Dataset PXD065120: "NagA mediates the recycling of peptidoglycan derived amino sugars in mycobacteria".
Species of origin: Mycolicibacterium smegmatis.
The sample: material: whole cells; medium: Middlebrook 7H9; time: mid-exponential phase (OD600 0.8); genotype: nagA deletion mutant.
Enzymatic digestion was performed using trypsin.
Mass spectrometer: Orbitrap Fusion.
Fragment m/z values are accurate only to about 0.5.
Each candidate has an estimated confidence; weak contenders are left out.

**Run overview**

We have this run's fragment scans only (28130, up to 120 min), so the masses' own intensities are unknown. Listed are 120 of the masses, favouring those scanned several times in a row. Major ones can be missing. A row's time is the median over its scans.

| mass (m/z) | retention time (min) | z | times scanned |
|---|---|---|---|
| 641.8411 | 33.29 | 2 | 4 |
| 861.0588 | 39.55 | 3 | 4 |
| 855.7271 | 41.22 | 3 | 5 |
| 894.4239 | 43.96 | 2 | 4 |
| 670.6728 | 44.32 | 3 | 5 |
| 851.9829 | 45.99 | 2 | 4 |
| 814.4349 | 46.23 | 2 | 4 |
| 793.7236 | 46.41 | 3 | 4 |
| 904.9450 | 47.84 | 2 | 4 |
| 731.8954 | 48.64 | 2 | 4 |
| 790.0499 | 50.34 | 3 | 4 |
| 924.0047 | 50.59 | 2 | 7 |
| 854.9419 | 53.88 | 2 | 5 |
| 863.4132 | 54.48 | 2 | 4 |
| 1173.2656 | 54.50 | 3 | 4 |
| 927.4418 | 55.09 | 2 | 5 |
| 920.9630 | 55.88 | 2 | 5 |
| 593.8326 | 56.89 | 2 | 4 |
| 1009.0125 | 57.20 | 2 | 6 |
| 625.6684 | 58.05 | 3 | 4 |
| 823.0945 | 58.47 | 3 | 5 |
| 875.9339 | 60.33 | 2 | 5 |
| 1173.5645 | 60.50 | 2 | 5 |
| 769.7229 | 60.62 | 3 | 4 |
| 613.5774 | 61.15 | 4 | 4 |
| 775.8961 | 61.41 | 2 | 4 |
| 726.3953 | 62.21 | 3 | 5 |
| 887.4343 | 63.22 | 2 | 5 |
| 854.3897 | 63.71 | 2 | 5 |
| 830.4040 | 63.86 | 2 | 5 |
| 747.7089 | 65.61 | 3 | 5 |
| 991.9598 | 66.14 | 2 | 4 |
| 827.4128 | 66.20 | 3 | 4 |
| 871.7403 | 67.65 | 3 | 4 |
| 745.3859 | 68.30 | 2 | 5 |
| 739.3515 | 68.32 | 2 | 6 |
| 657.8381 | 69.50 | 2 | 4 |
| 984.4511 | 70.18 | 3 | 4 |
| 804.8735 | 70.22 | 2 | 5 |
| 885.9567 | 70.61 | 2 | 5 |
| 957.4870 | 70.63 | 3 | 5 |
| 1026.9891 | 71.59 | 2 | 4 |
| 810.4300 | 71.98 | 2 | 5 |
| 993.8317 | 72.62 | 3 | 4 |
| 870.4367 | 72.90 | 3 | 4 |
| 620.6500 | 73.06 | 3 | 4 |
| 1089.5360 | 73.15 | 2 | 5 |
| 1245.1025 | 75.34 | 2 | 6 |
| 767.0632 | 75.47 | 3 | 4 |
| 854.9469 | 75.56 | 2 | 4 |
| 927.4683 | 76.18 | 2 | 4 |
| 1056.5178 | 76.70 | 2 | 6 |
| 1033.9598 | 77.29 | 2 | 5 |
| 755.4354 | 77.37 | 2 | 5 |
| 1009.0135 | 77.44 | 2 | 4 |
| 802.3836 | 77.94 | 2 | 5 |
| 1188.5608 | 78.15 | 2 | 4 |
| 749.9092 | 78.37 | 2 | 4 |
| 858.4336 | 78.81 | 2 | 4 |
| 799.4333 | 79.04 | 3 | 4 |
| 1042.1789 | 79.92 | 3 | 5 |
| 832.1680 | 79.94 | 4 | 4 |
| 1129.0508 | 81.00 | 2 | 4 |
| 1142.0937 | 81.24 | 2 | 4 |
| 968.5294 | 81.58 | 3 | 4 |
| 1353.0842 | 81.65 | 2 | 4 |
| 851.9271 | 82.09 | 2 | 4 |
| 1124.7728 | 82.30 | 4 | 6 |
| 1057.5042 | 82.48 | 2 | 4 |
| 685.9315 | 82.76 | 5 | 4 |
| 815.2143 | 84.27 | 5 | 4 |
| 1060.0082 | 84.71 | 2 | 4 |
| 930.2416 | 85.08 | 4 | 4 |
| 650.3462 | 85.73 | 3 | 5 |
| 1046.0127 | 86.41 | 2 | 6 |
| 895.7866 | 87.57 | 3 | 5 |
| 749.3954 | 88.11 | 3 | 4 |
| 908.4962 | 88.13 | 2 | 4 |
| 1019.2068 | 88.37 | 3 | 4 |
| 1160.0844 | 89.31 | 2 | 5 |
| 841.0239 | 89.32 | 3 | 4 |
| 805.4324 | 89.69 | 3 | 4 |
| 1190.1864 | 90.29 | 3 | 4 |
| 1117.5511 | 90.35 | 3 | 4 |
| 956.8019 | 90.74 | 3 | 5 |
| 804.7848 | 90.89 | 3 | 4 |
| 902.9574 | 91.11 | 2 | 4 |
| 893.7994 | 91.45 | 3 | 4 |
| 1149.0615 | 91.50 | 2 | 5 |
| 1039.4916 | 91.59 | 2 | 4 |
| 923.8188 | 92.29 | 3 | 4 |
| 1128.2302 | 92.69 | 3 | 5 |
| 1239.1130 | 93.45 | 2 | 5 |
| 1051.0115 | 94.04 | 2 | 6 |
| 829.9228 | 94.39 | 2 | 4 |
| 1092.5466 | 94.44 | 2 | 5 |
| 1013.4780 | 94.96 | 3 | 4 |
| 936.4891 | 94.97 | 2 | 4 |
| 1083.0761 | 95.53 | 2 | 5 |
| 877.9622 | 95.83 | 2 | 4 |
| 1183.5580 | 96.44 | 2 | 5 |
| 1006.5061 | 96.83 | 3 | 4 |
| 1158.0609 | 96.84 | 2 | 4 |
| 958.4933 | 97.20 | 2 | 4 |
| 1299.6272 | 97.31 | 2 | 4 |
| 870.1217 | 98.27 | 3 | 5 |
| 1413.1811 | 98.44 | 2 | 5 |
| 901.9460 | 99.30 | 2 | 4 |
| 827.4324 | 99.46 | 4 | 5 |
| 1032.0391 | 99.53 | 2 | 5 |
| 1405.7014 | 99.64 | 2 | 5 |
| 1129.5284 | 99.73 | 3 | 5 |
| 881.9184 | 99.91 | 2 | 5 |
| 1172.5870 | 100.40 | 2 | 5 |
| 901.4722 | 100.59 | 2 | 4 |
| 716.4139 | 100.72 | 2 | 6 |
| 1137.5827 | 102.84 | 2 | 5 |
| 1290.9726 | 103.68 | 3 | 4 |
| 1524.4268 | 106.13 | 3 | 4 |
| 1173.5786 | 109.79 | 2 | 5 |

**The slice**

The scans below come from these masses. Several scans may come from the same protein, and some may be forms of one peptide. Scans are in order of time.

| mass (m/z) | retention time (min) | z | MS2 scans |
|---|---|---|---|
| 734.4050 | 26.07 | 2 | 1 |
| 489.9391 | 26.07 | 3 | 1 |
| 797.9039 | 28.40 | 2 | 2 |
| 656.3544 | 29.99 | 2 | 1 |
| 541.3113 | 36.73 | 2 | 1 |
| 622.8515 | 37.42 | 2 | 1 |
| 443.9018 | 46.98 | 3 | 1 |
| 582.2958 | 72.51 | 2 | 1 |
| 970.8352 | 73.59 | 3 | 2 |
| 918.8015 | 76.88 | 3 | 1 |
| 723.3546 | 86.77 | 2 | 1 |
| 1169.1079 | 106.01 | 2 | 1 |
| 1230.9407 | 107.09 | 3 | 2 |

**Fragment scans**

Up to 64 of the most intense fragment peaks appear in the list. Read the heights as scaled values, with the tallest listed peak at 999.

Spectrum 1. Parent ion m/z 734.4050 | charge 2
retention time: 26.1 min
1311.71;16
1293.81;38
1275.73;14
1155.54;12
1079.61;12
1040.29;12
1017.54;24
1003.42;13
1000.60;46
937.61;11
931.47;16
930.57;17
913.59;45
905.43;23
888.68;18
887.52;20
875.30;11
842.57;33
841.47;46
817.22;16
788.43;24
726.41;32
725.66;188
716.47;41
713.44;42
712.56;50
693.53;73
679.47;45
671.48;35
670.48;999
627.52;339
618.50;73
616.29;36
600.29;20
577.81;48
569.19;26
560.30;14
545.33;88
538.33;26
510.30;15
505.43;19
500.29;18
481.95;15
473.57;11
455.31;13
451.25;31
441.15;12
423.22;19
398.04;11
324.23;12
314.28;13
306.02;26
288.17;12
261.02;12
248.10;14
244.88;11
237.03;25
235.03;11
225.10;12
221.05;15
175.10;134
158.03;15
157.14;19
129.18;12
Explained peaks: 175.10 (y1); 616.29 (y5); 788.43 (y7); 1017.54 (y10); 577.81 (y11++); 627.52 (y12++); 451.25 (b4); 538.33 (b5); 1293.81 (b13); 841.47 (y8-H2O); 913.59 (y9-NH3); 1000.60 (y10-NH3); 618.50 (y12-H2O++); 725.66 (precursor-H2O++)
Proposed peptide: VDVHSAAATTALRR
Probability correct: 99%
Source protein: Amidohydrolase 3 (MSMEI_3771, I7GCB4)

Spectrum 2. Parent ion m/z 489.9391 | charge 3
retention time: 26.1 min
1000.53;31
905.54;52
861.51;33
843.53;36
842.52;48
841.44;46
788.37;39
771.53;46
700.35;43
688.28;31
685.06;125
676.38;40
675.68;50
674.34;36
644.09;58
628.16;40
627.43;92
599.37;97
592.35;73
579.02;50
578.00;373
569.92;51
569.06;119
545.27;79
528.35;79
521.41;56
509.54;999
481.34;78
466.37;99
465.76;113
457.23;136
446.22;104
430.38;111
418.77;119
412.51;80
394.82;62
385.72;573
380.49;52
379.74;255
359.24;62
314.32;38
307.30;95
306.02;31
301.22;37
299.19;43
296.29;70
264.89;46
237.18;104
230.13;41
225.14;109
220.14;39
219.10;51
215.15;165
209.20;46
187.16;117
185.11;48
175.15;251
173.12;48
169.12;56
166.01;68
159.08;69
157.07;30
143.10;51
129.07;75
The same neutral mass as scan 1, in a different charge state and at about the same time. Shared peaks include that scan's y1, y7, y11++ and y12++.
Explained peaks: 175.15 (y1); 788.37 (y7); 394.82 (y7++); 430.38 (y8++); 465.76 (y9++); 509.54 (y10++); 578.00 (y11++); 385.72 (y11+++); 627.43 (y12++); 418.77 (y12+++); 685.06 (y13++); 215.15 (b2); 599.37 (y5-NH3); 187.16 (a2); 569.06 (y11-H2O++ or b12++)
Proposed peptide: VDVHSAAATTALRR
Probability correct: 99%
Source protein: Amidohydrolase 3 (MSMEI_3771, I7GCB4)

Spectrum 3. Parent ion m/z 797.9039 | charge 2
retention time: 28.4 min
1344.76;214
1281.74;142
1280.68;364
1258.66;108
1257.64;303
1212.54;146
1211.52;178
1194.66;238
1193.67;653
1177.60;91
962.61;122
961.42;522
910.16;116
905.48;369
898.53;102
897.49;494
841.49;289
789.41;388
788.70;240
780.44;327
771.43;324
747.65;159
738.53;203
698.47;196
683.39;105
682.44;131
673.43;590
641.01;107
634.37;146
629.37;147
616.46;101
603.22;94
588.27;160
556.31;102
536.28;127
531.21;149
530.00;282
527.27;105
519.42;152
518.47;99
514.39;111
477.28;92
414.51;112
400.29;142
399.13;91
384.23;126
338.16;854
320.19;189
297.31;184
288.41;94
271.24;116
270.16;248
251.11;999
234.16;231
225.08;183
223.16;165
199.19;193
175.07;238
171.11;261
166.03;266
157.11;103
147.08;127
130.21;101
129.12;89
Explained peaks: 175.07 (y1); 961.42 (y9); 1257.64 (y12); 629.37 (y12++); 1344.76 (y13); 251.11 (b2); 338.16 (b3); 634.37 (b6); 157.11 (y1-H2O); 270.16 (y2-H2O); 320.19 (b3-H2O); 223.16 (a2); 962.61 (y9 isotope); 1258.66 (y12 isotope)
Proposed peptide: IHSPAQPDATAM[Oxidation]AIR
Probability correct: 90%
Source protein: Amidohydrolase 3 (MSMEI_3771, I7GCB4)

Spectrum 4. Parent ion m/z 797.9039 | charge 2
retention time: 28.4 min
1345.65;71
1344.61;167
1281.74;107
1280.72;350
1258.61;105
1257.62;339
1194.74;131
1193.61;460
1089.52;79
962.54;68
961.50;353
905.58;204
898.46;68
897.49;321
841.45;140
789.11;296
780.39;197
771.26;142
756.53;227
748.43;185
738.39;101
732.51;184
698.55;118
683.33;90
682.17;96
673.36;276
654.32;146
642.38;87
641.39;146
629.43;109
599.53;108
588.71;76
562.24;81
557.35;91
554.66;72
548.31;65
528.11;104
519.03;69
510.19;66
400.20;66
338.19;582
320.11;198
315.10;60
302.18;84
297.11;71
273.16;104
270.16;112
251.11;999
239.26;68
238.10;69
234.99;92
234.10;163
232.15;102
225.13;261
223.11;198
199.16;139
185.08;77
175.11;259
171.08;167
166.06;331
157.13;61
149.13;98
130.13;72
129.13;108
The same precursor as scan 3 and at about the same time. Recurring here: scan 3's b2, b3, y1, y9, y12, y12++ and y13.
Explained peaks: 175.11 (y1); 961.50 (y9); 1257.62 (y12); 629.43 (y12++); 1344.61 (y13); 251.11 (b2); 338.19 (b3); 654.32 (b13++); 157.13 (y1-H2O); 270.16 (y2-H2O); 234.10 (b2-NH3); 320.11 (b3-H2O); 223.11 (a2); 732.51 (y14-H2O++ or y7-NH3); 789.11 (precursor-H2O++); 962.54 (y9 isotope); 1258.61 (y12 isotope); 1345.65 (y13 isotope)
Proposed peptide: IHSPAQPDATAM[Oxidation]AIR
Probability correct: 99%
Source protein: Amidohydrolase 3 (MSMEI_3771, I7GCB4)

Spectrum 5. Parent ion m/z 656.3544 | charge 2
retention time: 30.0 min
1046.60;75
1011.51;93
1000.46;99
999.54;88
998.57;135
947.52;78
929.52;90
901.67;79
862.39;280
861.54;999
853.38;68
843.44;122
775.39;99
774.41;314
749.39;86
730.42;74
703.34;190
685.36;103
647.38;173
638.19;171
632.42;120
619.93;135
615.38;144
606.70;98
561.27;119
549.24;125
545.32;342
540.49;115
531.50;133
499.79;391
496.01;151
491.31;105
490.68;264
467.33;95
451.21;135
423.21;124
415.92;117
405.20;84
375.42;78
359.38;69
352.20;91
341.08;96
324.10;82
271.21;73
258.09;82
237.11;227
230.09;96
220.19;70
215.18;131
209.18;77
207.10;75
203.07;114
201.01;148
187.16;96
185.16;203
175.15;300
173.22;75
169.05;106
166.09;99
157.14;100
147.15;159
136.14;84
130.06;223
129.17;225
Relative to scan 1, the neutral mass is about 156.10 Da lighter. Shared peaks include that scan's b4 and y1. Moved by the same mass, divided by the ion's charge: that scan's y7 to 632.42 (y6 here), y10 to 861.54 (y9 here), y11++ to 499.79 (y10++ here).
Explained peaks: 175.15 (y1); 359.38 (y3); 561.27 (y5); 632.42 (y6); 703.34 (y7); 352.20 (y7++); 774.41 (y8); 861.54 (y9); 998.57 (y10); 499.79 (y10++); 215.18 (b2); 451.21 (b4); 157.14 (y1-H2O); 271.21 (y2-NH3); 615.38 (y6-NH3); 187.16 (a2); 423.21 (a4); 647.38 (precursor-H2O++); 775.39 (y8 isotope); 862.39 (y9 isotope); 999.54 (y10 isotope)
Proposed peptide: VDVHSAAATTALR
Probability correct: 99%
Source protein: Amidohydrolase 3 (MSMEI_3771, I7GCB4)

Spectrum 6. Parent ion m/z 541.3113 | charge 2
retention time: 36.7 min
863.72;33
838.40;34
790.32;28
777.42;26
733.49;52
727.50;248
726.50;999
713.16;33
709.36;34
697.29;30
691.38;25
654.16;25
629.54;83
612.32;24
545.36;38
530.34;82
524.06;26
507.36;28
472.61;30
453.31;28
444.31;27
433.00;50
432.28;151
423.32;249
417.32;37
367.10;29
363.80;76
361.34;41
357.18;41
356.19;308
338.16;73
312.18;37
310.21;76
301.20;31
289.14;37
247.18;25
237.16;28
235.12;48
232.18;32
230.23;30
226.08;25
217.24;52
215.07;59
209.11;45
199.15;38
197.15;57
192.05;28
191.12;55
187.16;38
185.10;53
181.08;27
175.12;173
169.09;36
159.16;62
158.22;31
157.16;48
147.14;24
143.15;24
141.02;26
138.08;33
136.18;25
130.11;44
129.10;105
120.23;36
Explained peaks: 175.12 (y1); 417.32 (y3); 530.34 (y4); 629.54 (y5); 726.50 (y6); 432.28 (y7++); 356.19 (b3); 453.31 (b4); 157.16 (y1-H2O); 423.32 (y7-H2O++); 338.16 (b3-H2O); 191.12 (a2); 357.18 (b3 isotope); 727.50 (y6 isotope)
Proposed peptide: FAHPVLLER
Probability correct: 99%
Source protein: DUF3071 domain-containing protein (MSMEI_5535, I7FL03)

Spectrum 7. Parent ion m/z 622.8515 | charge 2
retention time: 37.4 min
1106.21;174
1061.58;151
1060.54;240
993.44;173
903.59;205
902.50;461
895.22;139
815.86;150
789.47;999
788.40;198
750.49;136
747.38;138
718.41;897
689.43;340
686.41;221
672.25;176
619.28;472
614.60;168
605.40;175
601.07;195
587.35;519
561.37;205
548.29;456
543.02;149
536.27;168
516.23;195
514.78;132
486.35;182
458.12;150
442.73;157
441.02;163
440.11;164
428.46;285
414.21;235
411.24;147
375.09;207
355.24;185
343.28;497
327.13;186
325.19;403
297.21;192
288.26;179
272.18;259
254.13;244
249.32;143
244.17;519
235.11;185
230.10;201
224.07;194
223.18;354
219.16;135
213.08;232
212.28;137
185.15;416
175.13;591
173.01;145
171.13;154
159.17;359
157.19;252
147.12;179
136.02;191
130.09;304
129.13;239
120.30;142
Explained peaks: 175.13 (y1); 548.29 (y5); 619.28 (y6); 718.41 (y7); 789.47 (y8); 902.50 (y9); 1060.54 (y11); 185.15 (b2); 272.18 (b3); 343.28 (b4); 254.13 (b3-H2O); 325.19 (b4-H2O); 157.19 (a2); 244.17 (a3); 903.59 (y9 isotope); 1061.58 (y11 isotope)
Proposed peptide: LASALAVAGQSTR
Probability correct: 99%
Source protein: Esterase (MSMEG_3829, A0QYY3)

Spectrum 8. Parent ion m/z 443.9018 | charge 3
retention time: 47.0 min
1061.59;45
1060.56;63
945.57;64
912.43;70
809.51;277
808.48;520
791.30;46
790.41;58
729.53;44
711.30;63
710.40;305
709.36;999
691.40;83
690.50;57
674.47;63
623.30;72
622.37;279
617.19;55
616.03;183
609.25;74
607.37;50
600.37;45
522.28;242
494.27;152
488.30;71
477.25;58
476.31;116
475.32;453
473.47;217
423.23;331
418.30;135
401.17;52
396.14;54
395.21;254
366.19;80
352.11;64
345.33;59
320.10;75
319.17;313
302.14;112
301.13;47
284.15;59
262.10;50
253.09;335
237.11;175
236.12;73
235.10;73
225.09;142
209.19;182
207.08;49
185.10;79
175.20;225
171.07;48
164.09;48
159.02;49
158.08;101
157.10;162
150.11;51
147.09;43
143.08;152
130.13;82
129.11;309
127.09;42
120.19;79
Explained peaks: 175.20 (y1); 262.10 (y2); 319.17 (y3); 418.30 (y4); 475.32 (y5); 622.37 (y6); 709.36 (y7); 808.48 (y8); 945.57 (y9); 473.47 (y9++); 1060.56 (y10); 616.03 (y12++); 157.10 (b2); 522.28 (b5); 912.43 (b9); 301.13 (y3-H2O); 691.40 (y7-H2O); 129.11 (a2); 494.27 (a5); 302.14 (y3-NH3 or b6-H2O++); 120.19 (Imm-F); 476.31 (y5 isotope); 623.30 (y6 isotope); 710.40 (y7 isotope); 809.51 (y8 isotope); 1061.59 (y10 isotope)
Proposed peptide: VGLDHVSFGVGSR
Probability correct: 99%
Source protein: Glyoxalase/bleomycin resistance protein/dioxygenase (MSMEG_4313, A0R0A1)

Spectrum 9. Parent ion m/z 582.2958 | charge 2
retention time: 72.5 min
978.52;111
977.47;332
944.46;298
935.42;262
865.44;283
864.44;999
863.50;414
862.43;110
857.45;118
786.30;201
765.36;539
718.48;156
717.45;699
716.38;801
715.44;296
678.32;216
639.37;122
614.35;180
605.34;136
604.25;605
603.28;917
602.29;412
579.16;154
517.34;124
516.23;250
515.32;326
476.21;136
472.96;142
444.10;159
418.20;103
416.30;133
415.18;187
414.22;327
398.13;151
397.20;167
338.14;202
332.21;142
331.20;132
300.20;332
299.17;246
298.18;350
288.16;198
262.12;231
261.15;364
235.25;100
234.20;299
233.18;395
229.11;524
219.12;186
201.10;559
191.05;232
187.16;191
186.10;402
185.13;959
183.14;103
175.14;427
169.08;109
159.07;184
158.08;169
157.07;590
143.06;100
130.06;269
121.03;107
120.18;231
Explained peaks: 175.14 (y1); 338.14 (y2); 678.32 (y5); 765.36 (y6); 864.44 (y7); 935.42 (y8); 229.11 (b2); 300.20 (b3); 157.07 (y1-H2O); 603.28 (y4-H2O); 201.10 (a2); 159.07 (Imm-W); 865.44 (y7 isotope)
Proposed peptide: DLAVSGPWYR
Probability correct: 99%
Source protein: Glyoxalase/bleomycin resistance protein/dioxygenase (MSMEG_4313, A0R0A1)

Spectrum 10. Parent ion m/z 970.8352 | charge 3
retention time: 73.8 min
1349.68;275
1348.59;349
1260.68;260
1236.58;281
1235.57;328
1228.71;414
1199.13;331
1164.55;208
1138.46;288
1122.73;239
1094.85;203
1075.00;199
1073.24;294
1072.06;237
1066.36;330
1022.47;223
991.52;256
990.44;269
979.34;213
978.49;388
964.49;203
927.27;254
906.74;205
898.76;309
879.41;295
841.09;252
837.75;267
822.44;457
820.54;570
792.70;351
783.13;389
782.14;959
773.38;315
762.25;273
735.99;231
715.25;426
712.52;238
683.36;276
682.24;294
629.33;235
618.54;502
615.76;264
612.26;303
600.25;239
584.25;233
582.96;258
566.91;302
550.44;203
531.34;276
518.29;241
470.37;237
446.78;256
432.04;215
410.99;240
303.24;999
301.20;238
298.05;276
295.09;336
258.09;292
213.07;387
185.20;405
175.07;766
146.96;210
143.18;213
Explained peaks: 175.07 (y1); 303.24 (y2); 683.36 (y5); 820.54 (y6); 410.99 (y6++); 990.44 (y8); 782.14 (y14++); 1073.24 (y19++); 898.76 (y24+++); 629.33 (b6); 879.41 (b8); 978.49 (b9); 1164.55 (b10); 1235.57 (b11); 618.54 (b11++); 1348.59 (b12); 582.96 (b10++ or y16+++); 979.34 (b9 isotope); 1236.58 (b11 isotope); 1349.68 (b12 isotope)
Proposed peptide: TDAGFHHIVWALPGGTLFGIHQHDKR
Probability correct: 90%
Source protein: Glyoxalase/bleomycin resistance protein/dioxygenase (MSMEG_4313, A0R0A1)

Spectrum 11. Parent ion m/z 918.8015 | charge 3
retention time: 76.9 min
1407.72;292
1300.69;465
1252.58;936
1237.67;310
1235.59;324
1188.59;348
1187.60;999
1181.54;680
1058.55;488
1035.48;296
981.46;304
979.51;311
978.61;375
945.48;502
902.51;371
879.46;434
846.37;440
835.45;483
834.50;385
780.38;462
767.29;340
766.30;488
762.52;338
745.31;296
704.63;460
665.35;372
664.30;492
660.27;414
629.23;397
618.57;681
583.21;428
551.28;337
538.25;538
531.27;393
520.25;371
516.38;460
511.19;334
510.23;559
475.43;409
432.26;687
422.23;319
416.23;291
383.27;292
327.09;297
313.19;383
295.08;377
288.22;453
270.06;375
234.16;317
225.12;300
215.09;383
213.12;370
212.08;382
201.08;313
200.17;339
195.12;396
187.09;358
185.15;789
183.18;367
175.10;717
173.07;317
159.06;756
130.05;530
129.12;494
Relative to scan 10, the neutral mass is about 156.10 Da lighter. Shared peaks include that scan's b6, b8, b9 and b11. Shifted by that mass: scan 10's y6 to 664.30 (y5 here), y8 to 834.50 (y7 here).
Explained peaks: 664.30 (y5); 834.50 (y7); 981.46 (y8); 1252.58 (y11); 531.27 (y15+++); 288.22 (b3); 629.23 (b6); 766.30 (b7); 879.46 (b8); 978.61 (b9); 1235.59 (b11); 780.38 (b15++); 129.12 (y1-H2O); 270.06 (b3-H2O); 327.09 (b4-H2O); 159.06 (Imm-W)
Proposed peptide: TDAGFHHIVWALPGGTLFGIHQHDK
Probability correct: 99%
Source protein: Glyoxalase/bleomycin resistance protein/dioxygenase (MSMEG_4313, A0R0A1)

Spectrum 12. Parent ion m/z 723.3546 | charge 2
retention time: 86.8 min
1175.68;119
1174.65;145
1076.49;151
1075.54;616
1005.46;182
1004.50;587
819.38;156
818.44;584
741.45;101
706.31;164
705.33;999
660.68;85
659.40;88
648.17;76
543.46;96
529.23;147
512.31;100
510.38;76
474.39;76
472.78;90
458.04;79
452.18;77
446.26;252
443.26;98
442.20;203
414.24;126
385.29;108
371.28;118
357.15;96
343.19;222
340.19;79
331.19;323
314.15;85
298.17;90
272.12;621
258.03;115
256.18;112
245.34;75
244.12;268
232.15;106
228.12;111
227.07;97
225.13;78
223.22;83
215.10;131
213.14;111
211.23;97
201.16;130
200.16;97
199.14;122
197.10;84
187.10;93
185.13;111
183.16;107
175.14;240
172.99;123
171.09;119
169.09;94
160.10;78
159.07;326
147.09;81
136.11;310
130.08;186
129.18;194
Explained peaks: 175.14 (y1); 232.15 (y2); 331.19 (y3); 446.26 (y4); 648.17 (y6); 705.33 (y7); 818.44 (y8); 1004.50 (y9); 1075.54 (y10); 1174.65 (y11); 172.99 (b2); 272.12 (b3); 371.28 (b4); 442.20 (b5); 741.45 (b7); 215.10 (y2-NH3); 244.12 (a3); 343.19 (a4); 414.24 (a5); 159.07 (Imm-W); 706.31 (y7 isotope); 819.38 (y8 isotope); 1005.46 (y9 isotope); 1076.49 (y10 isotope); 1175.68 (y11 isotope)
Proposed peptide: DGVVAWLGSDDVGR
Probability correct: 99%
Source protein: Amidohydrolase 3 (MSMEI_3771, I7GCB4)

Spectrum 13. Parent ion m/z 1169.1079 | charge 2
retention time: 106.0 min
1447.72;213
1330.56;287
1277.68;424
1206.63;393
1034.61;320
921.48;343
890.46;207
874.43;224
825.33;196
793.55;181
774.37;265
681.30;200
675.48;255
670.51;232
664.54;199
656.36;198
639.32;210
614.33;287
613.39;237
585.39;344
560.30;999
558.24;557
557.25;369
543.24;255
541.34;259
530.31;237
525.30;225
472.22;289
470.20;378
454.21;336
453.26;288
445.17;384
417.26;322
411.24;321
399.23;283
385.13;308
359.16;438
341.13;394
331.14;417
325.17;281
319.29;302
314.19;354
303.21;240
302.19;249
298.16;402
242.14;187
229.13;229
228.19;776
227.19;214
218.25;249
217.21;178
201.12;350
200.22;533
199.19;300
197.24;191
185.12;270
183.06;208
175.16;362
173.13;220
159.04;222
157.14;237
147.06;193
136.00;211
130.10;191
Explained peaks: 175.16 (y1); 319.29 (y3); 560.30 (y6); 675.48 (y7); 774.37 (y8); 921.48 (y9); 1034.61 (y10); 1206.63 (y12); 1277.68 (y13); 1447.72 (y15); 185.12 (b2); 298.16 (b3); 656.36 (b7); 890.46 (b9); 302.19 (y3-NH3); 543.24 (y6-NH3); 157.14 (a2 or y1-H2O); 639.32 (y13++ or b7-NH3); 136.00 (Imm-Y)
Proposed peptide: ALIAETGAYGLAGDLFVDGALGSR
Probability correct: 98%
Source protein: Amidohydrolase 3 (MSMEI_3771, I7GCB4)

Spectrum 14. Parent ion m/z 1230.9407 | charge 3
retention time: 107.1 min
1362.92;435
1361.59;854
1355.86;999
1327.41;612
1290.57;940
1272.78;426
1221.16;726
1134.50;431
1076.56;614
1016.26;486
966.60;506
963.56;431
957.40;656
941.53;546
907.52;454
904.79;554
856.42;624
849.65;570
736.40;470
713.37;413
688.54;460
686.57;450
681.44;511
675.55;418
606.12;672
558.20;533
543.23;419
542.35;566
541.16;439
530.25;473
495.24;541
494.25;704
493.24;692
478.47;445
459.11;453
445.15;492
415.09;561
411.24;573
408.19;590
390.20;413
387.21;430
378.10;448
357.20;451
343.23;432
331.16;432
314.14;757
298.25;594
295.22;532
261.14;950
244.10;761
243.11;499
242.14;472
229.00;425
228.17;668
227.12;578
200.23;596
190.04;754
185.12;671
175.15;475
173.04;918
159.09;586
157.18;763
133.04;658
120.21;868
Explained peaks: 133.04 (y1); 190.04 (y2); 261.14 (y3); 408.19 (y4); 1076.56 (b11); 1290.57 (b13); 1361.59 (b14); 681.44 (b14++); 1221.16 (b24++); 1327.41 (b26++); 1355.86 (b27++); 243.11 (y3-H2O); 390.20 (y4-H2O); 963.56 (y18++ or b10); 120.21 (Imm-F)
Proposed peptide: LDELGIAHGGIVDAPYGSGLSFRDPDGIALEFFAGN
Probability correct: 90%
Source protein: Glyoxalase/bleomycin resistance protein/dioxygenase (MSMEG_4313, A0R0A1)

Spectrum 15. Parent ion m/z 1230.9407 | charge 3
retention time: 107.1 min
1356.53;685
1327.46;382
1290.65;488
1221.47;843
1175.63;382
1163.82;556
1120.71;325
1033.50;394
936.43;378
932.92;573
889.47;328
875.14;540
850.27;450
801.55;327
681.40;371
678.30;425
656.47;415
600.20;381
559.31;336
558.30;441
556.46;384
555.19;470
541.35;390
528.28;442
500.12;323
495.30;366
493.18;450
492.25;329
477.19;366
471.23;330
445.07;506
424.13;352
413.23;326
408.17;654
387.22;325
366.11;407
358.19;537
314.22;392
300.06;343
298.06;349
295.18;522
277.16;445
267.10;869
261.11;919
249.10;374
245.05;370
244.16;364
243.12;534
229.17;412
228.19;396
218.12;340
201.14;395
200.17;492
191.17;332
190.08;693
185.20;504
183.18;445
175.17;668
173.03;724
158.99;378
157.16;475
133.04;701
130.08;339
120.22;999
The same precursor as scan 14 and at about the same time. The peaks in common include scan 14's b13, b14++, b26++, y1, y2, y3 and y4.
Explained peaks: 133.04 (y1); 190.08 (y2); 261.11 (y3); 408.17 (y4); 555.19 (y5); 229.17 (b2); 358.19 (b3); 471.23 (b4); 528.28 (b5); 1175.63 (b12); 1290.65 (b13); 681.40 (b14++); 1163.82 (b23++); 1327.46 (b26++); 243.12 (y3-H2O)
Proposed peptide: LDELGIAHGGIVDAPYGSGLSFRDPDGIALEFFAGN
Probability correct: 90%
Source protein: Glyoxalase/bleomycin resistance protein/dioxygenase (MSMEG_4313, A0R0A1)

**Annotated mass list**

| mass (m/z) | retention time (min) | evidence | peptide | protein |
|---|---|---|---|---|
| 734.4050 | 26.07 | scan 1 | VDVHSAAATTALRR | Amidohydrolase 3 (I7GCB4) |
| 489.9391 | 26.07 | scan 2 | VDVHSAAATTALRR | Amidohydrolase 3 (I7GCB4) |
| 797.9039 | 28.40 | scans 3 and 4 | IHSPAQPDATAM[Oxidation]AIR | Amidohydrolase 3 (I7GCB4) |
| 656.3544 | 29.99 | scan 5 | VDVHSAAATTALR | Amidohydrolase 3 (I7GCB4) |
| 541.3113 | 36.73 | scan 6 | FAHPVLLER | DUF3071 domain-containing protein (I7FL03) |
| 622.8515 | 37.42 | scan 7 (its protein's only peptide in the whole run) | LASALAVAGQSTR | Esterase (A0QYY3) (rests on one peptide) |
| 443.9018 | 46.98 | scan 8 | VGLDHVSFGVGSR | Glyoxalase/bleomycin resistance protein/dioxygenase (A0R0A1) |
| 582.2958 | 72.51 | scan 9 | DLAVSGPWYR | Glyoxalase/bleomycin resistance protein/dioxygenase (A0R0A1) |
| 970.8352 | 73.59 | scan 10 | TDAGFHHIVWALPGGTLFGIHQHDKR | Glyoxalase/bleomycin resistance protein/dioxygenase (A0R0A1) |
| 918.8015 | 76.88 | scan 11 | TDAGFHHIVWALPGGTLFGIHQHDK | Glyoxalase/bleomycin resistance protein/dioxygenase (A0R0A1) |
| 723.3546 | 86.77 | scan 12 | DGVVAWLGSDDVGR | Amidohydrolase 3 (I7GCB4) |
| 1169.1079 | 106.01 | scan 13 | ALIAETGAYGLAGDLFVDGALGSR | Amidohydrolase 3 (I7GCB4) |
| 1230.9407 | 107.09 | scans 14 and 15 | LDELGIAHGGIVDAPYGSGLSFRDPDGIALEFFAGN | Glyoxalase/bleomycin resistance protein/dioxygenase (A0R0A1) |

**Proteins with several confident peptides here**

- Scans 1, 2, 3, 4, 5, 12 and 13: 5 peptides of Amidohydrolase 3 (MSMEI_3771, I7GCB4). These scans cover residues 10-38, 137-150 and 249-272 of its 530 residues.
- Scans 8, 9, 10, 11, 14 and 15: 5 peptides of Glyoxalase/bleomycin resistance protein/dioxygenase (MSMEG_4313, A0R0A1). These scans cover residues 23-32, 45-70, 81-93 and 103-138 of its 138 residues.